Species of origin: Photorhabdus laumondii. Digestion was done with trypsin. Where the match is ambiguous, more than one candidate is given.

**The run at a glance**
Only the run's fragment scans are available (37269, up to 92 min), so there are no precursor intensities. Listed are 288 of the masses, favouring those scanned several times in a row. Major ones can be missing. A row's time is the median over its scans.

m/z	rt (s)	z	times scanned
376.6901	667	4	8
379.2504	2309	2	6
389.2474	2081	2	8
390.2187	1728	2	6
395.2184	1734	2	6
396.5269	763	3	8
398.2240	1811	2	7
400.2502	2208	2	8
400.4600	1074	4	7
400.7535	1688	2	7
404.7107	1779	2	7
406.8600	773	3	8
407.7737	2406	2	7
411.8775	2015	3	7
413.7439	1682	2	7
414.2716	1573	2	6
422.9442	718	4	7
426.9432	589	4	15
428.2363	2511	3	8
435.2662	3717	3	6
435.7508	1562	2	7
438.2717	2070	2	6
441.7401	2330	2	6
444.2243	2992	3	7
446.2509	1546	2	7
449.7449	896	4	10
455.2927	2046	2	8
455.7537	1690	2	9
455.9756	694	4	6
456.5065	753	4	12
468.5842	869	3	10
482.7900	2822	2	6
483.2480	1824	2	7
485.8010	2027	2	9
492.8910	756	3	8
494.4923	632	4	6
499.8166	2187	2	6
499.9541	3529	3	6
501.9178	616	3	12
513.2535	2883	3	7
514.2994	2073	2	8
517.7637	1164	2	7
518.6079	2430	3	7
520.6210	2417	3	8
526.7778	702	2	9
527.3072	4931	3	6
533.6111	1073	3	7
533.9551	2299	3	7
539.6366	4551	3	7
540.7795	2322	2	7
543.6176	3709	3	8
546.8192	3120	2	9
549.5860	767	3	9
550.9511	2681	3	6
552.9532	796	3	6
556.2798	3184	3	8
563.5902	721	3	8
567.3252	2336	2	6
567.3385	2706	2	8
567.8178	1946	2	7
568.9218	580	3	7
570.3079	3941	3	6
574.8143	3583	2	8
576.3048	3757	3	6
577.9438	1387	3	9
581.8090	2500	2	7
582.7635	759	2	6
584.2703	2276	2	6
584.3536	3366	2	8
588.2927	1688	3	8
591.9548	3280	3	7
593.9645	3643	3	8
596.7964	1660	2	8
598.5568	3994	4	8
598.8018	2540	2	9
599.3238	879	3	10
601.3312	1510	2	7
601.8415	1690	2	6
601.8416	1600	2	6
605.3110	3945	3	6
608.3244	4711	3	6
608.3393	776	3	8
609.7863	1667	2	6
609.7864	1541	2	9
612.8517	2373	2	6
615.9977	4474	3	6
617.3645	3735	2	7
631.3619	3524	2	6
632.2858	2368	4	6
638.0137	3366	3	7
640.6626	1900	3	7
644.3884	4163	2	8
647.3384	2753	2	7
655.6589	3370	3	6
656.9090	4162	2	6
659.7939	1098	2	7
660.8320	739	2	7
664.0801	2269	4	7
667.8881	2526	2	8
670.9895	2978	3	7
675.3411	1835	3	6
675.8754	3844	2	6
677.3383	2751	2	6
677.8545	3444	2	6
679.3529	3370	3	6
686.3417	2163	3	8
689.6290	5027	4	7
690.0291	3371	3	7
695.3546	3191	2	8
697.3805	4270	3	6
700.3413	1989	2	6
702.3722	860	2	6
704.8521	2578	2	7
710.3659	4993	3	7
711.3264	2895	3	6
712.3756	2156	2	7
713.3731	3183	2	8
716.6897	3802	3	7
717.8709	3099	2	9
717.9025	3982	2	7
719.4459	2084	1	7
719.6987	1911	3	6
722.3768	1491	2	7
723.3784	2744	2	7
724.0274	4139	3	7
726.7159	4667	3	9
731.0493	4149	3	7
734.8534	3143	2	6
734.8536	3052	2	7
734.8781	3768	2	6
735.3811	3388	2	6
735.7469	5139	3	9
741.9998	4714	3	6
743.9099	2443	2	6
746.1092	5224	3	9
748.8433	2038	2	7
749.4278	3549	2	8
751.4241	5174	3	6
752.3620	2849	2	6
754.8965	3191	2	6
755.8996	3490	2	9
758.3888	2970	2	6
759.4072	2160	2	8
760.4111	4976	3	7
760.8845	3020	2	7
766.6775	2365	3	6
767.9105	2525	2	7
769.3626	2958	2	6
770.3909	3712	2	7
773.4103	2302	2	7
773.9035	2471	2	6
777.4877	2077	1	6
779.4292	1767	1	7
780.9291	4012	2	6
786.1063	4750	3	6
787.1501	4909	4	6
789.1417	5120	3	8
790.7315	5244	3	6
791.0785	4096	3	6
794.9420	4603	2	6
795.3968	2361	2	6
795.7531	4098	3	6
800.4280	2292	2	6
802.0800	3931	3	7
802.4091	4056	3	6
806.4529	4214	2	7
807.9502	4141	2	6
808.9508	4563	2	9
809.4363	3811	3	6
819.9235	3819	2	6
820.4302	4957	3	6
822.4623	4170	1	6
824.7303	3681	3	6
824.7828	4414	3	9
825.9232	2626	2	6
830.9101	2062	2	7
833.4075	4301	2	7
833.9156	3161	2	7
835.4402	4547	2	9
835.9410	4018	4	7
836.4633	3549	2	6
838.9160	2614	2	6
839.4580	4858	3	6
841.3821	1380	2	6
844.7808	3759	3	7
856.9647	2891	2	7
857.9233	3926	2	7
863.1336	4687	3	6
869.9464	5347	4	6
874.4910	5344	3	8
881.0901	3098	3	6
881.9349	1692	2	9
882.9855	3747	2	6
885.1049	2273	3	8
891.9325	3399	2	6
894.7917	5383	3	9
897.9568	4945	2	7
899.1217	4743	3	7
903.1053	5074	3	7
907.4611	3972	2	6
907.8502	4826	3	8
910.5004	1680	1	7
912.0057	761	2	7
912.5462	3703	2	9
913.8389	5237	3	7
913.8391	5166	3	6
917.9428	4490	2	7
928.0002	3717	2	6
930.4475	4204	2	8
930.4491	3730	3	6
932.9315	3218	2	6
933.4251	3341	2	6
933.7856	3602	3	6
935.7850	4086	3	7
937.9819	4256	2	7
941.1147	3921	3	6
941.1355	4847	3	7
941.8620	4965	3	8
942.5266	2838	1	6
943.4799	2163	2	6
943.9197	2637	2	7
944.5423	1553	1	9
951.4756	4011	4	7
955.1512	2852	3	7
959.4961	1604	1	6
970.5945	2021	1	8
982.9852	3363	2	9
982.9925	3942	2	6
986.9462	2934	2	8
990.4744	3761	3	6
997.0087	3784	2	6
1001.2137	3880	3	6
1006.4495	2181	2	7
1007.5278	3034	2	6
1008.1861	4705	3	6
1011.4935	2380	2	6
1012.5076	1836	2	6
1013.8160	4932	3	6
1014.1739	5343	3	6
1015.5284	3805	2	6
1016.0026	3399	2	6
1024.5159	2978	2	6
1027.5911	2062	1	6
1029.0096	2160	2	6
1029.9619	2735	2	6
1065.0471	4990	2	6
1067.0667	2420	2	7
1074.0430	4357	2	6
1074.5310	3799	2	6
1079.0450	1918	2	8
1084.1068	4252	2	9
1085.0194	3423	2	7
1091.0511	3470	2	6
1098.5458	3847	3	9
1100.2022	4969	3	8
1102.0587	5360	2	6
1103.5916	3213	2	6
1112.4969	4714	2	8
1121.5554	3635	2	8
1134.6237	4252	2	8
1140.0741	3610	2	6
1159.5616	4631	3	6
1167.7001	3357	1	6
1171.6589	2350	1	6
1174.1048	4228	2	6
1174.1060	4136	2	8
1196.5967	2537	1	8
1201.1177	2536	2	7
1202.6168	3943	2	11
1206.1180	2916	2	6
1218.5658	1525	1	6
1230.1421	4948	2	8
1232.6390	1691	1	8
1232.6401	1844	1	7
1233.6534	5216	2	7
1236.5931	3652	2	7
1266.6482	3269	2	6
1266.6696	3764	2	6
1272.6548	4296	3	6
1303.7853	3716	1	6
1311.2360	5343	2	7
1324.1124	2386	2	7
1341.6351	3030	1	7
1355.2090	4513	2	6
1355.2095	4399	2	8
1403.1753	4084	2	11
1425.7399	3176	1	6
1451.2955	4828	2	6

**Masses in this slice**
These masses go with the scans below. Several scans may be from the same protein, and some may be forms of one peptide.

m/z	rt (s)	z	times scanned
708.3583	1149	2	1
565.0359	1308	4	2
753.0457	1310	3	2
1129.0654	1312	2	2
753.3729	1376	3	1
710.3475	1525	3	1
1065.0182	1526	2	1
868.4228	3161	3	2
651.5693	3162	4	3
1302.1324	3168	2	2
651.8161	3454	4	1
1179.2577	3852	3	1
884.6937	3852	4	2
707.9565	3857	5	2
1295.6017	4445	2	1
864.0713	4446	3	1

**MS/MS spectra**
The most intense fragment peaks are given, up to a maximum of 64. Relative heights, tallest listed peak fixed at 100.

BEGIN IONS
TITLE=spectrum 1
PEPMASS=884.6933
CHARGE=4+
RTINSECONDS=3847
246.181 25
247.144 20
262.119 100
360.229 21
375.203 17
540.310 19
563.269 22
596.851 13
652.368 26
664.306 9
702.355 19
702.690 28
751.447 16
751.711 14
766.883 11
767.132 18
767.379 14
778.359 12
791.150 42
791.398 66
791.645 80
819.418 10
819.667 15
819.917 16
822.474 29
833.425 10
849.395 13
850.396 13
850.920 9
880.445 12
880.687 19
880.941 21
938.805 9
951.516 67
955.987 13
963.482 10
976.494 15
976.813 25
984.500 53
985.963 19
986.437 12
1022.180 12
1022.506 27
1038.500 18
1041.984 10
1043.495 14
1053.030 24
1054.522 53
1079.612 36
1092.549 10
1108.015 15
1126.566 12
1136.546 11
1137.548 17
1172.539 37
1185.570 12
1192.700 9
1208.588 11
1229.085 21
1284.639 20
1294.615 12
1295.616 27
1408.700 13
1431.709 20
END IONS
Fragment assignments:
246.181	y2
247.144	internal-FV
262.119	b2
375.203	b3
540.310	y10(2+)
596.851	y11(2+)
652.368	y6
664.306	internal-PHNSLD
702.355	y21(3+)
702.690	y21(3+) isotope
791.150	y30(4+)
791.398	y30(4+) isotope
791.645	y30(4+) 2nd isotope
819.418	y31(4+)
819.667	y31(4+) isotope
819.917	y31(4+) 2nd isotope
822.474	y8
833.425	y24(3+)
880.445	prec-NH3(4+)
880.687	prec-NH3(4+) isotope
880.941	prec-NH3(4+) 2nd isotope
951.516	y9
955.987	y19(2+)
976.494	y28(3+)
976.813	y28(3+) isotope
984.500	y20(2+)
1022.180	y29(3+)
1022.506	y29(3+) isotope
1038.500	b9
1043.495	b20(2+)
1053.030	y21(2+)
1054.522	y30(3+)
1079.612	y10
1108.015	b21(2+)
1126.566	y22(2+)
1172.539	b22(2+)
1185.570	b10
1192.700	y11
1229.085	b23(2+)
1284.639	b11
1431.709	b12
Call: FNLPHNSLDFVFHGGSGSTAEEIKEAVSYGVVK
Match confidence: 0.99
Source protein: Fructose-bisphosphate aldolase (fbaA, A0A6L9JJG4)

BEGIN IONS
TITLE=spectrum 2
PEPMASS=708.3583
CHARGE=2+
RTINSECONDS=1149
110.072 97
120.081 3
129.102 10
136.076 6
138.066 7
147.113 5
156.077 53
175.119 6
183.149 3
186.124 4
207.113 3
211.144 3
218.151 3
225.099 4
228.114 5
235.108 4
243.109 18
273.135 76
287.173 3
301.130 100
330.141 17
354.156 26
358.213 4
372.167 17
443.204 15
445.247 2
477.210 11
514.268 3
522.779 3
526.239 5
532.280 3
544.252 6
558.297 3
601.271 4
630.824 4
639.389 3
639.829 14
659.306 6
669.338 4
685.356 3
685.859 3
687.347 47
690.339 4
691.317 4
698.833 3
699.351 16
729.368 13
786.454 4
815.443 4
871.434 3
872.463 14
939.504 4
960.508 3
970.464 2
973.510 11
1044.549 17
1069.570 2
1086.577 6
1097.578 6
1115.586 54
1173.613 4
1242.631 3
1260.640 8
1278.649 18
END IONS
Fragment assignments:
110.072	immonium H
120.081	immonium F
136.076	immonium Y
138.066	y1-H2O
156.077	y1
183.149	internal-PL-CO
186.124	internal-GK
207.113	internal-YA-CO
211.144	internal-PL
225.099	y2-H2O
235.108	internal-YA
243.109	y2
273.135	a2
287.173	internal-TGK
301.130	b2
330.141	y3
354.156	b3-H2O
358.213	internal-PLF
372.167	b3
443.204	b4
445.247	internal-PLFS
477.210	y4
514.268	y10-NH3(2+)
522.779	y10(2+)
526.239	b5-H2O
532.280	internal-PLFSS
544.252	b5
558.297	y11(2+)
601.271	b6
630.824	b12(2+)
639.829	y12(2+)
669.338	y6-H2O
687.347	y6
699.351	prec-H2O(2+)
729.368	b7
815.443	y7
872.463	y8
939.504	b9
973.510	y9
1044.549	y10
1086.577	b10
1097.578	y11-H2O
1115.586	y11
1173.613	b11
1242.631	b12-H2O
1260.640	b12
1278.649	y12
Call: HYAATGKPLFSSH
Match confidence: 0.99
Source protein: Fructose-bisphosphate aldolase (fbaA, A0A6L9JJG4)

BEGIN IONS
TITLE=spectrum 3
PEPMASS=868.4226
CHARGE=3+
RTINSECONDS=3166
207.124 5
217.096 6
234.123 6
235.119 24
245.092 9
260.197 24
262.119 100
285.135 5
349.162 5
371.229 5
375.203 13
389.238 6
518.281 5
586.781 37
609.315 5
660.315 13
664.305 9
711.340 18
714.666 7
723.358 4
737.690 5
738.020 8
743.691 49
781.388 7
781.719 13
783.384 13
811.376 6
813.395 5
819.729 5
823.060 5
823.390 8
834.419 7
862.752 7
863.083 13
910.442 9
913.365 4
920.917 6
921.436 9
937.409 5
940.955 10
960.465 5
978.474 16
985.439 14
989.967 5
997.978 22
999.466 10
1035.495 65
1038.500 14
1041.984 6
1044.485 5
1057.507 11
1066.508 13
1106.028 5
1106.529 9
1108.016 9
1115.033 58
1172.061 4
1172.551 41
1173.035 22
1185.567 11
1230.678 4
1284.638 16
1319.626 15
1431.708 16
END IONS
Relative to scan 1, this peptide measures about 932.50 Da lighter. Recurring here: that scan's b2, b3, b9, b10, b11, b12 and b21(2+). Moved by the same mass, divided by the ion's charge: that scan's y11 to 260.197 (y2 here), y21(2+) to 586.781 (y12(2+) here), y22(2+) to 660.315 (y13(2+) here), y30(3+) to 743.691 (y21(3+) here).
Fragment assignments:
207.124	internal-PH-CO
234.123	a2
235.119	internal-PH
245.092	b2-NH3
260.197	y2
262.119	b2
285.135	internal-FH
349.162	internal-PHN
371.229	y3-H2O
375.203	b3
389.238	y3
518.281	y4
586.781	y12(2+)
609.315	b5
660.315	y13(2+)
664.305	internal-PHNSLD
723.358	b6
743.691	y21(3+)
781.388	y22(3+)
781.719	y22(3+) isotope
783.384	y15(2+)
813.395	b14(2+)
834.419	y8
862.752	prec-NH3(3+)
863.083	prec-NH3(3+) isotope
940.955	y18(2+)
960.465	y10-H2O
978.474	y10
997.978	y19(2+)
999.466	b19-NH3(2+)
1035.495	y11
1038.500	b9
1057.507	y20-H2O(2+)
1066.508	y20(2+)
1106.028	y21-H2O(2+)
1106.529	y21-NH3(2+)
1108.016	b21(2+)
1115.033	y21(2+)
1172.551	y12
1185.567	b10
1284.638	b11
1319.626	y13
1431.708	b12
Call: FNLPHNSLDFVFHGGSGSTAEEIK
Match confidence: 0.99
Source protein: Fructose-bisphosphate aldolase (fbaA, A0A6L9JJG4)

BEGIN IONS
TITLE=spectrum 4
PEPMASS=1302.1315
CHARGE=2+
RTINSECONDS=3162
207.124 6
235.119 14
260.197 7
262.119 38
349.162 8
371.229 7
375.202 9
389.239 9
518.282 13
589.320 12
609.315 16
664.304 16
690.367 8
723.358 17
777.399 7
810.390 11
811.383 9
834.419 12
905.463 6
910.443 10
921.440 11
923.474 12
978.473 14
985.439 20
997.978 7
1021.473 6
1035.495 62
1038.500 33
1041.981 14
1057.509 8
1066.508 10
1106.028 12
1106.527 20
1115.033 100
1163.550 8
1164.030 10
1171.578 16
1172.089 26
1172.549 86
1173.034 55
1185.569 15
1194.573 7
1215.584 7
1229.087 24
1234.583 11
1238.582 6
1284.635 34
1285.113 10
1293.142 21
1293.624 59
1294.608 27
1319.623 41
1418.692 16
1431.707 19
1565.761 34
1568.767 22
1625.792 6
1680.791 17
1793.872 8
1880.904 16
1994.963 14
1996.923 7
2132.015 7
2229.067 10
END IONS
Same neutral mass as scan 3, at another charge and at about the same time. The peaks in common include scan 3's y8, y10, y11, y12, y13, y19(2+), y20(2+) and y21(2+).
Fragment assignments:
207.124	internal-PH-CO
235.119	internal-PH
260.197	y2
262.119	b2
349.162	internal-PHN
371.229	y3-H2O
375.202	b3
389.239	y3
518.282	y4
589.320	y5
609.315	b5
664.304	internal-PHNSLD
690.367	y6
723.358	b6
777.399	y7
810.390	b7
811.383	b7 isotope
834.419	y8
905.463	b8-H2O
923.474	b8
978.473	y10
997.978	y19(2+)
1021.473	b9-NH3
1035.495	y11
1038.500	b9
1057.509	y20-H2O(2+)
1066.508	y20(2+)
1106.028	y21-H2O(2+)
1106.527	y21-NH3(2+)
1115.033	y21(2+)
1164.030	b22-NH3(2+)
1171.578	y22(2+)
1172.089	y22(2+) isotope
1172.549	y12
1185.569	b10
1229.087	b23(2+)
1284.635	b11
1293.624	prec-NH3(2+)
1319.623	y13
1418.692	y14
1431.707	b12
1565.761	y15
1568.767	b13
1625.792	b14
1680.791	y16
1793.872	y17
1880.904	y18
1994.963	y19
1996.923	b19-H2O
2132.015	y20
2229.067	y21
Call: FNLPHNSLDFVFHGGSGSTAEEIK
Match confidence: 0.99
Source protein: Fructose-bisphosphate aldolase (fbaA, A0A6L9JJG4)

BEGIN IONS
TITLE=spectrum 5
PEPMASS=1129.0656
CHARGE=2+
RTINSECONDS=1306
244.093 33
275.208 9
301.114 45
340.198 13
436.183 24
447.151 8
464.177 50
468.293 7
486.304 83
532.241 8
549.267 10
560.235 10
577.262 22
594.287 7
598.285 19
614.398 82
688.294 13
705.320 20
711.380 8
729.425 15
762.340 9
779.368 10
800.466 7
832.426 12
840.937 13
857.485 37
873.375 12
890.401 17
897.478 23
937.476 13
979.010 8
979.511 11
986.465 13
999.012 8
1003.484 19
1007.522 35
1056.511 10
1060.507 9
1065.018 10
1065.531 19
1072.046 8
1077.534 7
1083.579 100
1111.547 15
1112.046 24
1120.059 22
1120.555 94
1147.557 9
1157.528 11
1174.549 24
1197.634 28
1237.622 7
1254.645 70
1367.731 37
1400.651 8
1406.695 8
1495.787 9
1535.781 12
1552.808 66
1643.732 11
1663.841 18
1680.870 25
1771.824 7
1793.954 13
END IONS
Fragment assignments:
244.093	b2
275.208	y2
301.114	b3
340.198	internal-KPN
436.183	a4
447.151	b4-NH3
464.177	b4
468.293	y4-H2O
486.304	y4
549.267	a5
560.235	b5-NH3
577.262	b5
598.285	internal-PEGADK
614.398	y5
688.294	b6-NH3
705.320	b6
729.425	y6
762.340	b7
800.466	y7
832.426	y16-NH3(2+)
840.937	y16(2+)
857.485	y8
873.375	b8-NH3
890.401	b8
897.478	y17(2+)
979.010	y18(2+)
979.511	y18(2+) isotope
986.465	b9-NH3
999.012	y19-NH3(2+)
1003.484	b9
1007.522	y19(2+)
1060.507	b10
1072.046	y20(2+)
1083.579	y10
1120.059	prec-H2O(2+)
1120.555	prec-NH3(2+)
1157.528	b11-NH3
1174.549	b11
1237.622	y12-NH3
1254.645	y12
1367.731	y13
1400.651	b13
1495.787	y14
1535.781	y15-NH3
1552.808	y15
1643.732	b16
1663.841	y16-NH3
1680.870	y16
1771.824	b17
1793.954	y17
Call: NEGYLQGQLGNPEGADKPNKK
Match confidence: 0.99
Source protein: Fructose-bisphosphate aldolase (fbaA, A0A6L9JJG4)

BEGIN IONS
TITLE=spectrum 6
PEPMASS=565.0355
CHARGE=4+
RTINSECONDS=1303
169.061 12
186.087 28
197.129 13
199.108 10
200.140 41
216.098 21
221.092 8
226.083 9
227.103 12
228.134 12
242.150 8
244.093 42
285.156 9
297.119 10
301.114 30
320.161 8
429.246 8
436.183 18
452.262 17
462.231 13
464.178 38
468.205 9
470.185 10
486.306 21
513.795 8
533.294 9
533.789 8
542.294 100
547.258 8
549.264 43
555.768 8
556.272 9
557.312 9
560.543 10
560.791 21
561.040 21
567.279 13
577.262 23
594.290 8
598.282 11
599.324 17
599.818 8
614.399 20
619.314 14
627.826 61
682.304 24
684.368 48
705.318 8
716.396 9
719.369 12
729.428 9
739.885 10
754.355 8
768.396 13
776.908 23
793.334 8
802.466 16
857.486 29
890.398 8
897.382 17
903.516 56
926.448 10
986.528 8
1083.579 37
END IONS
The same neutral mass as scan 5, in a different charge state and at about the same time. The peaks in common include scan 5's b5, b6, b8, y4, y5, y6, y8 and y10.
Fragment assignments:
186.087	internal-QG
199.108	internal-PE-CO
216.098	a2
221.092	internal-GY
226.083	b2-H2O
227.103	internal-PE
242.150	internal-LQ
244.093	b2
285.156	internal-LGN
301.114	b3
429.246	y8(2+)
436.183	a4
462.231	internal-GYLQ
464.178	b4
470.185	internal-PEGAD
486.306	y4
533.294	y10-H2O(2+)
533.789	y10-H2O(2+) isotope
542.294	y10(2+)
549.264	a5
577.262	b5
598.282	internal-PEGADK
614.399	y5
619.314	y12-NH3(2+)
627.826	y12(2+)
684.368	y13(2+)
705.318	b6
729.428	y6
739.885	y14-NH3(2+)
768.396	y15-NH3(2+)
776.908	y15(2+)
857.486	y8
890.398	b8
986.528	y9
1083.579	y10
Call: NEGYLQGQLGNPEGADKPNKK
Match confidence: 0.99
Source protein: Fructose-bisphosphate aldolase (fbaA, A0A6L9JJG4)

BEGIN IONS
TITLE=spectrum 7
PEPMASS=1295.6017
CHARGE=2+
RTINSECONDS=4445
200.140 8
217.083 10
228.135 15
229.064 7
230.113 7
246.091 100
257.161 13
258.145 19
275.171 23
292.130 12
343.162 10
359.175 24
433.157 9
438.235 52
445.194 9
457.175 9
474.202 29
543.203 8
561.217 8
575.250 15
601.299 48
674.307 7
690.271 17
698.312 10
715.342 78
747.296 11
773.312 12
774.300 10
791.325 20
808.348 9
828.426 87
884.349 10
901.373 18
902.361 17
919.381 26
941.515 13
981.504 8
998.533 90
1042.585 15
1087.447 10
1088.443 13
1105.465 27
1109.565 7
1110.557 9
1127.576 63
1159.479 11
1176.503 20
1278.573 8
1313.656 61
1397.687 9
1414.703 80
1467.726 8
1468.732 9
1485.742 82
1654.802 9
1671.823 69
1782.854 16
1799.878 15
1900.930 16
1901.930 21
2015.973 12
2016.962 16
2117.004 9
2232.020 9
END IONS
Fragment assignments:
200.140	internal-NI-CO
217.083	internal-DT
228.135	internal-NI
229.064	b2-NH3
230.113	internal-TQ
246.091	b2
257.161	y2-H2O
258.145	y2-NH3
275.171	y2
292.130	internal-YQ
343.162	internal-NID
359.175	b3
433.157	internal-DTDT
438.235	y3
445.194	internal-IDTD
457.175	b4-NH3
474.202	b4
575.250	b5
601.299	y4
690.271	b6
698.312	y5-NH3
715.342	y5
773.312	b7-H2O
774.300	b7-NH3
791.325	b7
828.426	y6
901.373	b8-H2O
902.361	b8-NH3
919.381	b8
941.515	y7
981.504	y8-NH3
998.533	y8
1087.447	b9-H2O
1088.443	b9-NH3
1105.465	b9
1109.565	y9-H2O
1110.557	y9-NH3
1127.576	y9
1159.479	b10-NH3
1176.503	b10
1313.656	y10
1397.687	y11-NH3
1414.703	y11
1467.726	y12-H2O
1468.732	y12-H2O isotope
1485.742	y12
1654.802	y13-NH3
1671.823	y13
1782.854	y14-NH3
1799.878	y14
1900.930	y15
1901.930	y15 isotope
2117.004	y17
2232.020	y18
Call: MNIDTDTQWATWEGILNYYQK
Match confidence: 0.99
Source protein: Fructose-bisphosphate aldolase (fbaA, A0A6L9JJG4)

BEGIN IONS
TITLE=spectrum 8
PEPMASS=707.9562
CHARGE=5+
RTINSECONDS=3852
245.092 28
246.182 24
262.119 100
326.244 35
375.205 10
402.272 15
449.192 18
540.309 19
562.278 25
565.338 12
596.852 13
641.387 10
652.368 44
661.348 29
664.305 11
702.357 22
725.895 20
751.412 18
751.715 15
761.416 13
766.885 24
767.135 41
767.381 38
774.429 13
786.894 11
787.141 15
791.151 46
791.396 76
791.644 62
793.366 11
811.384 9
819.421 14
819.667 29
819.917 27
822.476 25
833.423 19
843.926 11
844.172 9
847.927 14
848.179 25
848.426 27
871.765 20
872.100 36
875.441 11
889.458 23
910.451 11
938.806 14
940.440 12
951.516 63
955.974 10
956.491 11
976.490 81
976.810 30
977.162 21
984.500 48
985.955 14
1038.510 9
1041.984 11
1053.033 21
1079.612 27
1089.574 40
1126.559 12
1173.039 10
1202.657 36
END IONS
The same neutral mass as scan 1, at another charge and at about the same time. The peaks in common include scan 1's y10(2+), y11(2+), y20(2+), y21(2+), y21(3+), y22(2+), y24(3+) and y28(3+).
Fragment assignments:
245.092	b2-NH3
246.182	y2
262.119	b2
375.205	b3
402.272	y4
540.309	y10(2+)
565.338	y5
596.852	y11(2+)
652.368	y6
664.305	internal-PHNSLD
702.357	y21(3+)
725.895	y13(2+)
761.416	y14(2+)
793.366	b7-NH3
822.476	y8
833.423	y24(3+)
871.765	y25(3+)
872.100	y25(3+) isotope
875.441	y17-NH3(2+)
951.516	y9
976.490	y28(3+)
976.810	y28(3+) isotope
984.500	y20(2+)
1038.510	b9
1053.033	y21(2+)
1079.612	y10
1126.559	y22(2+)
Call: FNLPHNSLDFVFHGGSGSTAEEIKEAVSYGVVK
Match confidence: 0.99
Source protein: Fructose-bisphosphate aldolase (fbaA, A0A6L9JJG4)

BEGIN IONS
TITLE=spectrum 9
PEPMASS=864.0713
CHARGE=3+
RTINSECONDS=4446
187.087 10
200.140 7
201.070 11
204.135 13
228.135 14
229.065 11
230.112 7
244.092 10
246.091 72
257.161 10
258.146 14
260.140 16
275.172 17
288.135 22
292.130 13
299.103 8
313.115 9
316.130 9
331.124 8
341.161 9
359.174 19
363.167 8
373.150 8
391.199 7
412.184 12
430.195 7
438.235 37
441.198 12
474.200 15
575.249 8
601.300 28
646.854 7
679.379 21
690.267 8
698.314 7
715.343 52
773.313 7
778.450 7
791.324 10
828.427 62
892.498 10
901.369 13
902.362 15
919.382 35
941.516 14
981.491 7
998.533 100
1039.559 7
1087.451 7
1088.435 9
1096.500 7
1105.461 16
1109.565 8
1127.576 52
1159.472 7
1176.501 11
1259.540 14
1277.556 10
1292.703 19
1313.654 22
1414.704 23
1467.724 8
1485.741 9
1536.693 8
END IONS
The same neutral mass as scan 7, in a different charge state and at about the same time. The peaks in common include that scan's y5, y6, y7, y8, y9, y10, y11 and y12.
Fragment assignments:
200.140	internal-NI-CO
228.135	internal-NI
229.065	b2-NH3
230.112	internal-TQ
246.091	b2
257.161	y2-H2O
258.146	y2-NH3
260.140	internal-TW-CO
275.172	y2
288.135	internal-TW
292.130	internal-YQ
316.130	internal-WE
341.161	b3-H2O
359.174	b3
373.150	internal-WEG
391.199	internal-LNY
438.235	y3
474.200	b4
575.249	b5
601.300	y4
698.314	y5-NH3
715.343	y5
773.313	b7-H2O
791.324	b7
828.427	y6
901.369	b8-H2O
902.362	b8-NH3
919.382	b8
941.516	y7
998.533	y8
1087.451	b9-H2O
1088.435	b9-NH3
1105.461	b9
1109.565	y9-H2O
1127.576	y9
1159.472	b10-NH3
1176.501	b10
1259.540	b11-H2O
1277.556	b11
1313.654	y10
1414.704	y11
1467.724	y12-H2O
1485.741	y12
Call: MNIDTDTQWATWEGILNYYQK
Match confidence: 0.99
Source protein: Fructose-bisphosphate aldolase (fbaA, A0A6L9JJG4)

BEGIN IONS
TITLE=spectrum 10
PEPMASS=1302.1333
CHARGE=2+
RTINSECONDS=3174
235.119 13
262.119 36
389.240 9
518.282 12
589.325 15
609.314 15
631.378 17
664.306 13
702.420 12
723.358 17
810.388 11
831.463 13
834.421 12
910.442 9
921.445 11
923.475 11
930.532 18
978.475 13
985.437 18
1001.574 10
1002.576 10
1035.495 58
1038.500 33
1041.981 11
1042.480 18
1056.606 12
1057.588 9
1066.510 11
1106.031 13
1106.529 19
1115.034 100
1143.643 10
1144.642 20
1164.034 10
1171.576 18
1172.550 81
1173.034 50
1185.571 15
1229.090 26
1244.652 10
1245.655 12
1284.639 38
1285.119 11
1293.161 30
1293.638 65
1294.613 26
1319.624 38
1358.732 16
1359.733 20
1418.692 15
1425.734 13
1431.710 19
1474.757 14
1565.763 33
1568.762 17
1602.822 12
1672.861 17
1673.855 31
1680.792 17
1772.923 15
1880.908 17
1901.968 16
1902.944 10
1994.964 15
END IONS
Same precursor as scan 4 and at about the same time. Recurring here: that scan's y14, y15, y16, y18, y19, y20(2+), y21(2+) and y22(2+).
Fragment assignments:
235.119	internal-PH
262.119	b2
389.240	y3
518.282	y4
589.325	y5
609.314	b5
664.306	internal-PHNSLD
723.358	b6
810.388	b7
834.421	y8
921.445	y9
923.475	b8
978.475	y10
1035.495	y11
1038.500	b9
1066.510	y20(2+)
1106.031	y21-H2O(2+)
1106.529	y21-NH3(2+)
1115.034	y21(2+)
1164.034	b22-NH3(2+)
1171.576	y22(2+)
1172.550	y12
1185.571	b10
1284.639	b11
1319.624	y13
1418.692	y14
1431.710	b12
1565.763	y15
1568.762	b13
1680.792	y16
1880.908	y18
1994.964	y19
Call: FNLPHNSLDFVFHGGSGSTAEEIK
Match confidence: 0.99
Source protein: Fructose-bisphosphate aldolase (fbaA, A0A6L9JJG4)

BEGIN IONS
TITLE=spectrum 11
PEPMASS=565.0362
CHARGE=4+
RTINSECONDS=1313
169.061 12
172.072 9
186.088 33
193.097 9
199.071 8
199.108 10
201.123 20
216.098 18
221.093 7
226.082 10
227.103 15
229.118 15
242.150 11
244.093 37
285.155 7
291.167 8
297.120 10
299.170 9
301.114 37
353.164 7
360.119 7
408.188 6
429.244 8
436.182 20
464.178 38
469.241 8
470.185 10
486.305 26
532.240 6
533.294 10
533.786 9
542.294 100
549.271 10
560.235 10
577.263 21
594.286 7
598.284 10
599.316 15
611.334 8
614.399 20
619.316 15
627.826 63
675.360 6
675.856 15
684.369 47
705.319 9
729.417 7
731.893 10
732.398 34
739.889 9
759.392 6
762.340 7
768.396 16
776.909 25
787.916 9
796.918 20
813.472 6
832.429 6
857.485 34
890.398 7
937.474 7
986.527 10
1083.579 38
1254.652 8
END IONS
Same neutral mass as scan 5, at another charge and at about the same time. Shared peaks include scan 5's b6, b7, b8, y4, y5, y8, y10 and y12.
Fragment assignments:
172.072	internal-GN
186.088	internal-QG
193.097	internal-GY-CO
199.108	internal-PE-CO
216.098	a2
221.093	internal-GY
226.082	b2-H2O
227.103	internal-PE
242.150	internal-LQ
244.093	b2
285.155	internal-LGN
299.170	internal-LQG
301.114	b3
429.244	y8(2+)
436.182	a4
464.178	b4
470.185	internal-PEGAD
486.305	y4
533.294	y10-H2O(2+)
533.786	y10-NH3(2+)
542.294	y10(2+)
549.271	a5
560.235	b5-NH3
577.263	b5
598.284	internal-PEGADK
599.316	y11(2+)
614.399	y5
619.316	y12-NH3(2+)
627.826	y12(2+)
675.360	y13-H2O(2+)
675.856	y13-NH3(2+)
684.369	y13(2+)
705.319	b6
739.889	y14-NH3(2+)
762.340	b7
768.396	y15-NH3(2+)
776.909	y15(2+)
832.429	y16-NH3(2+)
857.485	y8
890.398	b8
986.527	y9
1083.579	y10
1254.652	y12
Call: NEGYLQGQLGNPEGADKPNKK
Match confidence: 0.99
Source protein: Fructose-bisphosphate aldolase (fbaA, A0A6L9JJG4)

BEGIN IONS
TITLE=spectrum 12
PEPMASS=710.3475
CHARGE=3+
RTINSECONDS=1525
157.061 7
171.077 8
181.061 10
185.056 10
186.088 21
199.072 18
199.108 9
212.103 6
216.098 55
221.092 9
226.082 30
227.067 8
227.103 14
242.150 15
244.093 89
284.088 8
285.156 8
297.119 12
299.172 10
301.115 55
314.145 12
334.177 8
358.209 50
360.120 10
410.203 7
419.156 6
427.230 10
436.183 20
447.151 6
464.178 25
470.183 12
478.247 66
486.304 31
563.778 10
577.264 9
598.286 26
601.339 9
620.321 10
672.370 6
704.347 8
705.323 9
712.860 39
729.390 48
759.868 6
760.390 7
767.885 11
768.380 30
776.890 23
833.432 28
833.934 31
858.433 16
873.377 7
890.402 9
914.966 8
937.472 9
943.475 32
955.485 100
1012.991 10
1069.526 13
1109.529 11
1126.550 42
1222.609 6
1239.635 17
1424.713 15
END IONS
Against scan 6, this peptide measures about 128.09 Da lighter. The peaks in common include scan 6's b2, b3, b4, b5, b6 and b8. Shifted by that mass: that scan's y4 to 358.209 (y3 here), y5 to 486.304 (y4 here), y8 to 729.390 (y7 here), y9 to 858.433 (y8 here), y10 to 955.485 (y9 here).
Fragment assignments:
186.088	internal-QG
199.108	internal-PE-CO
212.103	internal-NP
216.098	a2
221.092	internal-GY
226.082	b2-H2O
227.067	b2-NH3
227.103	internal-PE
242.150	internal-LQ
244.093	b2
284.088	b3-NH3
285.156	internal-LGN
299.172	internal-LQG
301.115	b3
314.145	internal-QGQ
334.177	internal-GYL
358.209	y3
427.230	internal-LQGQ
436.183	a4
447.151	b4-NH3
464.178	b4
470.183	internal-PEGAD
478.247	y9(2+)
486.304	y4
563.778	y11(2+)
577.264	b5
598.286	internal-PEGADK
620.321	y12(2+)
672.370	y6
704.347	prec-H2O(3+)
705.323	b6
712.860	y14(2+)
729.390	y7
767.885	y15-H2O(2+)
768.380	y15-NH3(2+)
776.890	y15(2+)
833.432	y16(2+)
833.934	y16(2+) isotope
858.433	y8
873.377	b8-NH3
890.402	b8
914.966	y17(2+)
937.472	y9-H2O
943.475	y18(2+)
955.485	y9
1069.526	y10
1109.529	y11-NH3
1126.550	y11
1222.609	y12-NH3
1239.635	y12
1424.713	y14
Call: NEGYLQGQLGNPEGADKPNK
Match confidence: 0.99
Source protein: Fructose-bisphosphate aldolase (fbaA, A0A6L9JJG4)

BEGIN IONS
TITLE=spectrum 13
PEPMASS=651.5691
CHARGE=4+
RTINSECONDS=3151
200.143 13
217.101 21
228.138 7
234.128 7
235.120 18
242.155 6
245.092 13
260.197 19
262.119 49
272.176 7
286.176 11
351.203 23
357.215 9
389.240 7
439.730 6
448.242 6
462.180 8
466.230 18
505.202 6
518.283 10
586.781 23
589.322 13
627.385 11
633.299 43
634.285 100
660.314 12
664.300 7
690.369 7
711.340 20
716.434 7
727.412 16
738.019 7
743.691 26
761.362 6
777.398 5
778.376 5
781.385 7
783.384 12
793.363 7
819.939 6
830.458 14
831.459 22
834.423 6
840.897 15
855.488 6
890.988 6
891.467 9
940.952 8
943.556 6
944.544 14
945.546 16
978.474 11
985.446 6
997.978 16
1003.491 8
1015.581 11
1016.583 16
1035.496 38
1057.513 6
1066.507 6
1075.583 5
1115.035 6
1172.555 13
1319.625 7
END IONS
The same neutral mass as scan 4, at another charge and at about the same time. The peaks in common include scan 4's y8, y10, y11, y12, y13, y19(2+), y20(2+) and y21(2+).
Fragment assignments:
200.143	internal-NL-CO
228.138	internal-NL
235.120	internal-PH
245.092	b2-NH3
260.197	y2
262.119	b2
389.240	y3
518.283	y4
586.781	y12(2+)
589.322	y5
660.314	y13(2+)
664.300	internal-PHNSLD
690.369	y6
711.340	y20(3+)
743.691	y21(3+)
777.398	y7
781.385	y22(3+)
783.384	y15(2+)
793.363	b7-NH3
834.423	y8
840.897	y16(2+)
940.952	y18(2+)
978.474	y10
997.978	y19(2+)
1035.496	y11
1066.507	y20(2+)
1115.035	y21(2+)
1172.555	y12
1319.625	y13
Call: FNLPHNSLDFVFHGGSGSTAEEIK
Match confidence: 0.99
Source protein: Fructose-bisphosphate aldolase (fbaA, A0A6L9JJG4)

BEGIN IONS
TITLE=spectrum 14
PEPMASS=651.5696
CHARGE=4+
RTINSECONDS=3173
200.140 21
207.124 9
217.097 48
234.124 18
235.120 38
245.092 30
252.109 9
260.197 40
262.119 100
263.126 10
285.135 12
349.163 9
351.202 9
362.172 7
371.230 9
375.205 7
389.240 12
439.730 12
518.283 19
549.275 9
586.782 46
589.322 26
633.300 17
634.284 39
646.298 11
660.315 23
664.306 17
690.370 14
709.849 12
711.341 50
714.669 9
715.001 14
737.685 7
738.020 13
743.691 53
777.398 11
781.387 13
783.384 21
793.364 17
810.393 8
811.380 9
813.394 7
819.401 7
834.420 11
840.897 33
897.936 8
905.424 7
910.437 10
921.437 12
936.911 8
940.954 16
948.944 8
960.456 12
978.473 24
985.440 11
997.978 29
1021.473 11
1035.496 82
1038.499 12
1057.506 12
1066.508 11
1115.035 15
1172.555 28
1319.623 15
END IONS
Same neutral mass as scan 4, at another charge and at about the same time. The peaks in common include scan 4's y8, y10, y11, y12, y13, y19(2+), y20(2+) and y21(2+).
Fragment assignments:
207.124	internal-PH-CO
234.124	a2
235.120	internal-PH
245.092	b2-NH3
252.109	internal-HN
260.197	y2
262.119	b2
263.126	b2 isotope
285.135	internal-FH
349.163	internal-PHN
362.172	internal-DFV
371.230	y3-H2O
375.205	b3
389.240	y3
518.283	y4
549.275	internal-PHNSL
586.782	y12(2+)
589.322	y5
660.315	y13(2+)
664.306	internal-PHNSLD
690.370	y6
709.849	y14(2+)
711.341	y20(3+)
743.691	y21(3+)
777.398	y7
781.387	y22(3+)
783.384	y15(2+)
793.364	b7-NH3
810.393	b7
813.394	b14(2+)
819.401	y23(3+)
834.420	y8
840.897	y16(2+)
905.424	b17-NH3(2+)
940.954	y18(2+)
948.944	b18-NH3(2+)
960.456	y10-H2O
978.473	y10
997.978	y19(2+)
1021.473	b9-NH3
1035.496	y11
1038.499	b9
1057.506	y20-H2O(2+)
1066.508	y20(2+)
1115.035	y21(2+)
1172.555	y12
1319.623	y13
Call: FNLPHNSLDFVFHGGSGSTAEEIK
Match confidence: 0.99
Source protein: Fructose-bisphosphate aldolase (fbaA, A0A6L9JJG4)

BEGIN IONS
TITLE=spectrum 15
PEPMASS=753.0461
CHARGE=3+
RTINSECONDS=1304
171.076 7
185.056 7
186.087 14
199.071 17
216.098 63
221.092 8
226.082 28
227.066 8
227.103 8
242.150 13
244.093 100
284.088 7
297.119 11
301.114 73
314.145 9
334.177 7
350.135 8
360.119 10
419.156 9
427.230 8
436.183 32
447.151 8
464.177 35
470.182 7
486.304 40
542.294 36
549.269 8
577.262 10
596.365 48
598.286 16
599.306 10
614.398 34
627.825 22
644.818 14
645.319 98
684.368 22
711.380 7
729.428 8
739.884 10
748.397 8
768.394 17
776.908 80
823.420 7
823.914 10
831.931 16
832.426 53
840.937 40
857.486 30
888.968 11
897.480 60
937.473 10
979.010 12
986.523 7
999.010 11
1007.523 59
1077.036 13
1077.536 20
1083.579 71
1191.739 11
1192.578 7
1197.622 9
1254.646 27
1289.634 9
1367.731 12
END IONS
Same neutral mass as scan 5, at another charge and at about the same time. Shared peaks include that scan's y8, y10, y12, y13, y16(2+), y17(2+), y18(2+) and y19(2+).
Fragment assignments:
186.087	internal-QG
216.098	a2
221.092	internal-GY
226.082	b2-H2O
227.066	b2-NH3
227.103	internal-PE
242.150	internal-LQ
244.093	b2
284.088	b3-NH3
301.114	b3
314.145	internal-QGQ
334.177	internal-GYL
350.135	internal-EGY
427.230	internal-LQGQ
436.183	a4
447.151	b4-NH3
464.177	b4
470.182	internal-PEGAD
486.304	y4
542.294	y10(2+)
549.269	a5
577.262	b5
598.286	internal-PEGADK
614.398	y5
627.825	y12(2+)
684.368	y13(2+)
729.428	y6
739.884	y14-NH3(2+)
748.397	y14(2+)
768.394	y15-NH3(2+)
776.908	y15(2+)
831.931	y16-H2O(2+)
832.426	y16-NH3(2+)
840.937	y16(2+)
857.486	y8
888.968	y17-NH3(2+)
897.480	y17(2+)
979.010	y18(2+)
986.523	y9
999.010	y19-NH3(2+)
1007.523	y19(2+)
1083.579	y10
1197.622	y11
1254.646	y12
1367.731	y13
Call: NEGYLQGQLGNPEGADKPNKK
Match confidence: 0.99
Source protein: Fructose-bisphosphate aldolase (fbaA, A0A6L9JJG4)

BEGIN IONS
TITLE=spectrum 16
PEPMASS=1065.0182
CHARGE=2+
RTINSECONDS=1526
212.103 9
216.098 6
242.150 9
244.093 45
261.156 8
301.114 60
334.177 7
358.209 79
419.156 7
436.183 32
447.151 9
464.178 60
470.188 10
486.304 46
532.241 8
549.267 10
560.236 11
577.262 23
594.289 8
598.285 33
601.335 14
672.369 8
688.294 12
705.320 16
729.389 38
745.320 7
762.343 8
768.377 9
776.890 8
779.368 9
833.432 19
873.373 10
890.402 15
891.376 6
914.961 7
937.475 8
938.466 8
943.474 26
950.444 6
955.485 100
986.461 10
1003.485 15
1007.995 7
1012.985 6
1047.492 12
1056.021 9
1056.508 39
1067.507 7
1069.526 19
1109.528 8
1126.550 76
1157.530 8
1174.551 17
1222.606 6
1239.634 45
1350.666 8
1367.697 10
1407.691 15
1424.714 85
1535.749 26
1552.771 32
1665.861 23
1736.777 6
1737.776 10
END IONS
Same neutral mass as scan 12, at another charge and at about the same time. Recurring here: scan 12's y10, y11, y12, y14, y15(2+), y16(2+), y17(2+) and y18(2+).
Fragment assignments:
212.103	internal-NP
216.098	a2
242.150	internal-LQ
244.093	b2
261.156	y2
301.114	b3
334.177	internal-GYL
358.209	y3
436.183	a4
447.151	b4-NH3
464.178	b4
470.188	internal-PEGAD
486.304	y4
549.267	a5
560.236	b5-NH3
577.262	b5
598.285	internal-PEGADK
601.335	y5
672.369	y6
688.294	b6-NH3
705.320	b6
729.389	y7
745.320	b7-NH3
762.343	b7
768.377	y15-NH3(2+)
776.890	y15(2+)
833.432	y16(2+)
873.373	b8-NH3
890.402	b8
914.961	y17(2+)
937.475	y9-H2O
938.466	y9-NH3
943.474	y18(2+)
955.485	y9
986.461	b9-NH3
1003.485	b9
1007.995	y19(2+)
1056.021	prec-H2O(2+)
1056.508	prec-NH3(2+)
1069.526	y10
1109.528	y11-NH3
1126.550	y11
1157.530	b11-NH3
1174.551	b11
1222.606	y12-NH3
1239.634	y12
1350.666	y13-NH3
1367.697	y13
1407.691	y14-NH3
1424.714	y14
1535.749	y15-NH3
1552.771	y15
1665.861	y16
Call: NEGYLQGQLGNPEGADKPNK
Match confidence: 0.99
Source protein: Fructose-bisphosphate aldolase (fbaA, A0A6L9JJG4)

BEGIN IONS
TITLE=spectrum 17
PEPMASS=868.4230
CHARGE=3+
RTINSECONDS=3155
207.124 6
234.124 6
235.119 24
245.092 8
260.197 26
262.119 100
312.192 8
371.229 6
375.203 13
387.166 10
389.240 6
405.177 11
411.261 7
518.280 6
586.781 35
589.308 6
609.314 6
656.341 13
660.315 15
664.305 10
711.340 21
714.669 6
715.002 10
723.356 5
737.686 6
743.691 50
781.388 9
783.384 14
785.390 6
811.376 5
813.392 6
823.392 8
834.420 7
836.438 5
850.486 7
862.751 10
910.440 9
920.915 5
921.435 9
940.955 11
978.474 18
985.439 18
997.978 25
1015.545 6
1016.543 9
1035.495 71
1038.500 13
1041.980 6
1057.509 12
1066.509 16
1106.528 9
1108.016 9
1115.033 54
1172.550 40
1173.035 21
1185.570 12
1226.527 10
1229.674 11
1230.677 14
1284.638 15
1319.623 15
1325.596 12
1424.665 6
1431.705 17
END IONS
The same neutral mass as scan 13, at another charge and at about the same time. Shared peaks include scan 13's y13(2+), y15(2+), y18(2+), y19(2+), y20(2+), y21(2+), y21(3+) and y22(3+).
Fragment assignments:
207.124	internal-PH-CO
234.124	a2
235.119	internal-PH
245.092	b2-NH3
260.197	y2
262.119	b2
371.229	y3-H2O
375.203	b3
389.240	y3
518.280	y4
586.781	y12(2+)
609.314	b5
660.315	y13(2+)
664.305	internal-PHNSLD
723.356	b6
743.691	y21(3+)
781.388	y22(3+)
783.384	y15(2+)
813.392	b14(2+)
834.420	y8
862.751	prec-NH3(3+)
940.955	y18(2+)
978.474	y10
997.978	y19(2+)
1035.495	y11
1038.500	b9
1057.509	y20-H2O(2+)
1066.509	y20(2+)
1106.528	y21-NH3(2+)
1108.016	b21(2+)
1115.033	y21(2+)
1172.550	y12
1185.570	b10
1284.638	b11
1319.623	y13
1431.705	b12
Call: FNLPHNSLDFVFHGGSGSTAEEIK
Match confidence: 0.99
Source protein: Fructose-bisphosphate aldolase (fbaA, A0A6L9JJG4)

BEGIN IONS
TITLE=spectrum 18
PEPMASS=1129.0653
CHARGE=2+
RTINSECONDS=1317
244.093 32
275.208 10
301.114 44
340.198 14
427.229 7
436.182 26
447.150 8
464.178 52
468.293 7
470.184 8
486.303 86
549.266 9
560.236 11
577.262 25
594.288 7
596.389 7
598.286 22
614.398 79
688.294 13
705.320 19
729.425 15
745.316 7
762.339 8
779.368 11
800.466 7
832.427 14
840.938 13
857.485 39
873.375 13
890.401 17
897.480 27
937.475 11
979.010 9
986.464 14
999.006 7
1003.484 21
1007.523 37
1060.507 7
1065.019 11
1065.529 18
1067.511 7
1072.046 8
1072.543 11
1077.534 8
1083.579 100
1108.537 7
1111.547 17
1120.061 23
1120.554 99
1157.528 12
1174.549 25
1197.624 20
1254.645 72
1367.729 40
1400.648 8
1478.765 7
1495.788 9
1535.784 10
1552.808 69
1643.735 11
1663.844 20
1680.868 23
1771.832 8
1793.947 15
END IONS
The same neutral mass as scan 11, at another charge and at about the same time. Recurring here: that scan's b6, b7, b8, y4, y5, y8, y10 and y12.
Fragment assignments:
244.093	b2
275.208	y2
301.114	b3
340.198	internal-KPN
427.229	internal-LQGQ
436.182	a4
447.150	b4-NH3
464.178	b4
468.293	y4-H2O
470.184	internal-PEGAD
486.303	y4
549.266	a5
560.236	b5-NH3
577.262	b5
598.286	internal-PEGADK
614.398	y5
688.294	b6-NH3
705.320	b6
729.425	y6
745.316	b7-NH3
762.339	b7
800.466	y7
832.427	y16-NH3(2+)
840.938	y16(2+)
857.485	y8
873.375	b8-NH3
890.401	b8
897.480	y17(2+)
979.010	y18(2+)
986.464	b9-NH3
999.006	y19-NH3(2+)
1003.484	b9
1007.523	y19(2+)
1060.507	b10
1072.046	y20(2+)
1072.543	y20(2+) isotope
1083.579	y10
1120.061	prec-H2O(2+)
1120.554	prec-NH3(2+)
1157.528	b11-NH3
1174.549	b11
1197.624	y11
1254.645	y12
1367.729	y13
1400.648	b13
1478.765	y14-NH3
1495.788	y14
1535.784	y15-NH3
1552.808	y15
1643.735	b16
1663.844	y16-NH3
1680.868	y16
1771.832	b17
1793.947	y17
Call: NEGYLQGQLGNPEGADKPNKK
Match confidence: 0.99
Source protein: Fructose-bisphosphate aldolase (fbaA, A0A6L9JJG4)

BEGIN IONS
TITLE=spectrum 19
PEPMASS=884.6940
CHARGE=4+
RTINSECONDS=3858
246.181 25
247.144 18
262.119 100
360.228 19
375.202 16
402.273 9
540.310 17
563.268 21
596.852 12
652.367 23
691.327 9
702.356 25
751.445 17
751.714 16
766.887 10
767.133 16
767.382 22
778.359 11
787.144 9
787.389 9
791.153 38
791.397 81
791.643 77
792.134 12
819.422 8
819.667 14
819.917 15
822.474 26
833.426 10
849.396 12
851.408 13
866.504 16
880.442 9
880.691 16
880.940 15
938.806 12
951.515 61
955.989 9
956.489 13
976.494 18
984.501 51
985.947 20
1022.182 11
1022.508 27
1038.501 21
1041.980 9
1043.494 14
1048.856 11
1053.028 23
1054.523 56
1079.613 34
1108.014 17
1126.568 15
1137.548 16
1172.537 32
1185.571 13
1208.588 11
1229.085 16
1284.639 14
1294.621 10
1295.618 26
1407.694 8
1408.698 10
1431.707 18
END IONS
The same neutral mass as scan 8, in a different charge state and at about the same time. Shared peaks include scan 8's y10(2+), y11(2+), y20(2+), y21(2+), y21(3+), y22(2+), y24(3+) and y28(3+).
Fragment assignments:
246.181	y2
247.144	internal-FV
262.119	b2
375.202	b3
402.273	y4
540.310	y10(2+)
596.852	y11(2+)
652.367	y6
702.356	y21(3+)
791.153	y30(4+)
791.397	y30(4+) isotope
791.643	y30(4+) 2nd isotope
819.422	y31(4+)
819.667	y31(4+) isotope
819.917	y31(4+) 2nd isotope
822.474	y8
833.426	y24(3+)
880.442	prec-NH3(4+)
880.691	prec-NH3(4+) isotope
880.940	prec-NH3(4+) 2nd isotope
951.515	y9
955.989	y19(2+)
956.489	y19(2+) isotope
976.494	y28(3+)
984.501	y20(2+)
1022.182	y29(3+)
1022.508	y29(3+) isotope
1038.501	b9
1043.494	b20(2+)
1053.028	y21(2+)
1054.523	y30(3+)
1079.613	y10
1108.014	b21(2+)
1126.568	y22(2+)
1172.537	b22(2+)
1185.571	b10
1229.085	b23(2+)
1284.639	b11
1431.707	b12
Call: FNLPHNSLDFVFHGGSGSTAEEIKEAVSYGVVK
Match confidence: 0.99
Source protein: Fructose-bisphosphate aldolase (fbaA, A0A6L9JJG4)

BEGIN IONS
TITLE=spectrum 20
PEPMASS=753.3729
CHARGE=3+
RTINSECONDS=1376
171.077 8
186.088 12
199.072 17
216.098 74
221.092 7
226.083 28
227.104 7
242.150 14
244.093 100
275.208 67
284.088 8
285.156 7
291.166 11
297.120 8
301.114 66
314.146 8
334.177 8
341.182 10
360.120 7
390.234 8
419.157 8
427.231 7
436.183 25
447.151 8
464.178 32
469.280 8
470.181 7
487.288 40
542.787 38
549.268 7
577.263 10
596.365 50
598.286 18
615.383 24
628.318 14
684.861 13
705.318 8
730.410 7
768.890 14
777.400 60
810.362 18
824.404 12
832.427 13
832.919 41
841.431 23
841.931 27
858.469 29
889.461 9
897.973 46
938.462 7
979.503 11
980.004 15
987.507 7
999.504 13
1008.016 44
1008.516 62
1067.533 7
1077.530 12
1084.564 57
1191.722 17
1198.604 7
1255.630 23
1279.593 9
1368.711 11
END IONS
Relative to scan 5, the neutral mass is about 0.98 Da heavier. Recurring here: scan 5's b2, b3, b4, b5, b6 and y2. Moved by the same mass: scan 5's y4 to 487.288, y5 to 615.383, y6 to 730.410, y8 to 858.469, y10 to 1084.564.
Fragment assignments:
186.088	internal-QG
216.098	a2
221.092	internal-GY
226.083	b2-H2O
227.104	internal-PE
242.150	internal-LQ
244.093	b2
275.208	y2
284.088	b3-NH3
285.156	internal-LGN
301.114	b3
314.146	internal-QGQ
334.177	internal-GYL
341.182	internal-DKP
390.234	y3
427.231	internal-LQGQ
436.183	a4
447.151	b4-NH3
464.178	b4
469.280	y4-H2O
487.288	y4
542.787	y10(2+)
549.268	a5
577.263	b5
598.286	internal-PEGADK
615.383	y5
628.318	y12(2+)
684.861	y13(2+)
705.318	b6
730.410	y6
768.890	y15-NH3(2+)
777.400	y15(2+)
832.427	y16-H2O(2+)
832.919	y16-NH3(2+)
841.431	y16(2+)
841.931	y16(2+) isotope
858.469	y8
889.461	y17-NH3(2+)
897.973	y17(2+)
979.503	y18(2+)
980.004	y18(2+) isotope
987.507	y9
999.504	y19-NH3(2+)
1008.016	y19(2+)
1008.516	y19(2+) isotope
1067.533	y10-NH3
1084.564	y10
1198.604	y11
1255.630	y12
1368.711	y13
Call: NEGYLQGQLGNPEGADKPN[+0.9840]KK
Match confidence: 0.98
Source protein: Fructose-bisphosphate aldolase (fbaA, A0A6L9JJG4)

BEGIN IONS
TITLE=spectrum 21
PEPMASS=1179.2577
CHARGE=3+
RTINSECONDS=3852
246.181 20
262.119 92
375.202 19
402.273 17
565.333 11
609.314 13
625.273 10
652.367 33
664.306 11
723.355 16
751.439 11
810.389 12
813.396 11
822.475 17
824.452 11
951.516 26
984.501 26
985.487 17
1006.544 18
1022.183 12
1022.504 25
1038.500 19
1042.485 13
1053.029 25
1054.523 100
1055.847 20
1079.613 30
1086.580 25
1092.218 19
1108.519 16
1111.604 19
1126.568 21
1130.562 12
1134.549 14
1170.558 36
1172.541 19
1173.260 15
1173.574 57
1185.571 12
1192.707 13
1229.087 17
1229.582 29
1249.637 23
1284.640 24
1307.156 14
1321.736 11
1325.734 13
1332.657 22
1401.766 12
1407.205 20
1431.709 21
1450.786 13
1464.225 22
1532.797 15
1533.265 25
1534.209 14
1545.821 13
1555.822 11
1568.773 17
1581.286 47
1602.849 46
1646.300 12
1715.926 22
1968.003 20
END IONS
The same neutral mass as scan 19, at another charge and at about the same time. Shared peaks include scan 19's y6, y8, y9, y10, y20(2+), y21(2+), y22(2+) and y30(3+).
Fragment assignments:
246.181	y2
262.119	b2
375.202	b3
402.273	y4
565.333	y5
609.314	b5
652.367	y6
664.306	internal-PHNSLD
723.355	b6
751.439	y7
810.389	b7
813.396	b14(2+)
822.475	y8
951.516	y9
984.501	y20(2+)
1038.500	b9
1053.029	y21(2+)
1054.523	y30(3+)
1079.613	y10
1092.218	y31(3+)
1126.568	y22(2+)
1172.541	b22(2+)
1173.260	prec-H2O(3+)
1173.574	prec-NH3(3+)
1185.571	b10
1192.707	y11
1229.087	b23(2+)
1229.582	b23(2+) isotope
1249.637	y24(2+)
1284.640	b11
1307.156	y25(2+)
1321.736	y12
1407.205	y27(2+)
1431.709	b12
1450.786	y13
1464.225	y28(2+)
1568.773	b13
1581.286	y30(2+)
1968.003	y20
Call: FNLPHNSLDFVFHGGSGSTAEEIKEAVSYGVVK
Match confidence: 0.99
Source protein: Fructose-bisphosphate aldolase (fbaA, A0A6L9JJG4)

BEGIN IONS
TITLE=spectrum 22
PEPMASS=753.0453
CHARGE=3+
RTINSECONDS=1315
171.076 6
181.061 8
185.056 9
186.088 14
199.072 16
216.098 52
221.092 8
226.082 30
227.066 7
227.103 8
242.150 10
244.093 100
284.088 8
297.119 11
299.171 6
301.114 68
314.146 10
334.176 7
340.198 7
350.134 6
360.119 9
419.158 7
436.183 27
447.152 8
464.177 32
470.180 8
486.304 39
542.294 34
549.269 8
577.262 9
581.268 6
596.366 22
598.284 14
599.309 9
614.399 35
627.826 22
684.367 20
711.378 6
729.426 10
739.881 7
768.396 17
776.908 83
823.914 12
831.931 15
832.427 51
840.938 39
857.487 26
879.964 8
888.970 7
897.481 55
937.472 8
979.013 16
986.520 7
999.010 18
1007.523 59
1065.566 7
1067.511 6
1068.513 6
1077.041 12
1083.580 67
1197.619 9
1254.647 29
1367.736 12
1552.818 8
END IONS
The same neutral mass as scan 6, in a different charge state and at about the same time. Recurring here: that scan's y6, y8, y9, y10, y10(2+), y12(2+), y13(2+) and y15(2+).
Fragment assignments:
186.088	internal-QG
216.098	a2
221.092	internal-GY
226.082	b2-H2O
227.066	b2-NH3
227.103	internal-PE
242.150	internal-LQ
244.093	b2
284.088	b3-NH3
299.171	internal-LQG
301.114	b3
314.146	internal-QGQ
334.176	internal-GYL
340.198	internal-KPN
350.134	internal-EGY
436.183	a4
447.152	b4-NH3
464.177	b4
486.304	y4
542.294	y10(2+)
549.269	a5
577.262	b5
598.284	internal-PEGADK
614.399	y5
627.826	y12(2+)
684.367	y13(2+)
729.426	y6
739.881	y14-NH3(2+)
768.396	y15-NH3(2+)
776.908	y15(2+)
831.931	y16-H2O(2+)
832.427	y16-NH3(2+)
840.938	y16(2+)
857.487	y8
888.970	y17-NH3(2+)
897.481	y17(2+)
979.013	y18(2+)
986.520	y9
999.010	y19-NH3(2+)
1007.523	y19(2+)
1065.566	y10-H2O
1083.580	y10
1197.619	y11
1254.647	y12
1367.736	y13
1552.818	y15
Call: NEGYLQGQLGNPEGADKPNKK
Match confidence: 0.99
Source protein: Fructose-bisphosphate aldolase (fbaA, A0A6L9JJG4)

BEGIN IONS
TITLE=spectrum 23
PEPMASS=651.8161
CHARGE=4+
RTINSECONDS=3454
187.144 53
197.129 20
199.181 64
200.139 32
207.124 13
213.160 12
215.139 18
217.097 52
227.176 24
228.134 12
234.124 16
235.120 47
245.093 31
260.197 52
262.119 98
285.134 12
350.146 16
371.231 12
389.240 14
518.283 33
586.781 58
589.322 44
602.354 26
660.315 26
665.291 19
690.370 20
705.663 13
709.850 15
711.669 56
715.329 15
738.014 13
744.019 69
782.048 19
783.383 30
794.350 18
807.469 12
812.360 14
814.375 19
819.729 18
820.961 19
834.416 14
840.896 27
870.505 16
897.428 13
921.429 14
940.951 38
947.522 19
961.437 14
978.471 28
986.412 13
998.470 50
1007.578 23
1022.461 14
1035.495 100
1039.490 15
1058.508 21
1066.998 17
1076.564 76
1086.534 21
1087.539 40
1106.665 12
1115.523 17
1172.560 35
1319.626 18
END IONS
Relative to scan 10, the neutral mass is about 0.98 Da heavier. Shared peaks include that scan's y3, y4, y5, y8, y10, y11, y12 and y13. Moved by the same mass, divided by the ion's charge: that scan's b9 to 1039.490, y20(2+) to 1066.998, y21(2+) to 1115.523.
Fragment assignments:
200.139	internal-NL-CO
207.124	internal-PH-CO
228.134	internal-NL
234.124	a2
235.120	internal-PH
245.093	b2-NH3
260.197	y2
262.119	b2
285.134	internal-FH
350.146	internal-PHN[+0.9840]
371.231	y3-H2O
389.240	y3
518.283	y4
586.781	y12(2+)
589.322	y5
660.315	y13(2+)
665.291	internal-PHN[+0.9840]SLD
690.370	y6
709.850	y14(2+)
711.669	y20(3+)
744.019	y21(3+)
783.383	y15(2+)
794.350	b7-NH3
819.729	y23(3+)
834.416	y8
840.896	y16(2+)
940.951	y18(2+)
978.471	y10
998.470	y19(2+)
1022.461	b9-NH3
1035.495	y11
1039.490	b9
1066.998	y20(2+)
1115.523	y21(2+)
1172.560	y12
1319.626	y13
Call: FNLPHN[+0.9840]SLDFVFHGGSGSTAEEIK
Match confidence: 0.95
Source protein: Fructose-bisphosphate aldolase (fbaA, A0A6L9JJG4)

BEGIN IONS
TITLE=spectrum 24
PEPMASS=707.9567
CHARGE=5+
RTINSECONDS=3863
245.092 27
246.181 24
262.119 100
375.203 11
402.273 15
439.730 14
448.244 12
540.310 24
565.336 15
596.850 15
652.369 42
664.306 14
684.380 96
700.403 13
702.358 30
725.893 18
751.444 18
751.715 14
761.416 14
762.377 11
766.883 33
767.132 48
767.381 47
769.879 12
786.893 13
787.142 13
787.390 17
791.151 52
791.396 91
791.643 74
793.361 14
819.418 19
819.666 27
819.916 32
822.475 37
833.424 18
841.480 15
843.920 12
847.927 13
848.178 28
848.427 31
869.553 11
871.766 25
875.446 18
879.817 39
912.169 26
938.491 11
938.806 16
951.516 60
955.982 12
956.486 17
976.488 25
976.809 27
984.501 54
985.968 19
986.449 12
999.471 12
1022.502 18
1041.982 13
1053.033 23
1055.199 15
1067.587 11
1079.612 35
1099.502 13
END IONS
The same neutral mass as scan 19, in a different charge state and at about the same time. Recurring here: that scan's y10(2+), y11(2+), y19(2+), y20(2+), y21(2+), y21(3+), y24(3+) and y28(3+).
Fragment assignments:
245.092	b2-NH3
246.181	y2
262.119	b2
375.203	b3
402.273	y4
540.310	y10(2+)
565.336	y5
596.850	y11(2+)
652.369	y6
664.306	internal-PHNSLD
702.358	y21(3+)
725.893	y13(2+)
751.444	y7
761.416	y14(2+)
793.361	b7-NH3
822.475	y8
833.424	y24(3+)
871.766	y25(3+)
875.446	y17-NH3(2+)
951.516	y9
955.982	y19(2+)
956.486	y19(2+) isotope
976.488	y28(3+)
976.809	y28(3+) isotope
984.501	y20(2+)
999.471	b19-NH3(2+)
1053.033	y21(2+)
1079.612	y10
1099.502	b21-NH3(2+)
Call: FNLPHNSLDFVFHGGSGSTAEEIKEAVSYGVVK
Match confidence: 0.99
Source protein: Fructose-bisphosphate aldolase (fbaA, A0A6L9JJG4)

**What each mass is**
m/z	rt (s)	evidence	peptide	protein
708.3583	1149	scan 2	HYAATGKPLFSSH	fbaA
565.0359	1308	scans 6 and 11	NEGYLQGQLGNPEGADKPNKK	fbaA
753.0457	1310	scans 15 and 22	NEGYLQGQLGNPEGADKPNKK	fbaA
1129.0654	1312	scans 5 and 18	NEGYLQGQLGNPEGADKPNKK	fbaA
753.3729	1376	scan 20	NEGYLQGQLGNPEGADKPN[+0.9840]KK	fbaA
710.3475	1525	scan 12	NEGYLQGQLGNPEGADKPNK	fbaA
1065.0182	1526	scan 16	NEGYLQGQLGNPEGADKPNK	fbaA
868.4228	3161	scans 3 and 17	FNLPHNSLDFVFHGGSGSTAEEIK	fbaA
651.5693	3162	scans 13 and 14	FNLPHNSLDFVFHGGSGSTAEEIK	fbaA
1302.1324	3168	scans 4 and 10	FNLPHNSLDFVFHGGSGSTAEEIK	fbaA
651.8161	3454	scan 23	FNLPHN[+0.9840]SLDFVFHGGSGSTAEEIK	fbaA
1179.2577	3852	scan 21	FNLPHNSLDFVFHGGSGSTAEEIKEAVSYGVVK	fbaA
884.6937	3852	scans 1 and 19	FNLPHNSLDFVFHGGSGSTAEEIKEAVSYGVVK	fbaA
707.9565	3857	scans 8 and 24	FNLPHNSLDFVFHGGSGSTAEEIKEAVSYGVVK	fbaA
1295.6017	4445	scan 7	MNIDTDTQWATWEGILNYYQK	fbaA
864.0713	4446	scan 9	MNIDTDTQWATWEGILNYYQK	fbaA

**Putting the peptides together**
- Scans 1, 2, 3, 4, 5, 6, 7, 8, 9, 10, 11, 12, 13, 14, 15, 16, 17, 18, 19, 20, 21, 22, 23 and 24: 6 peptides of Fructose-bisphosphate aldolase (fbaA, A0A6L9JJG4). These scans cover residues 129-141 and 252-326 of its 358 residues.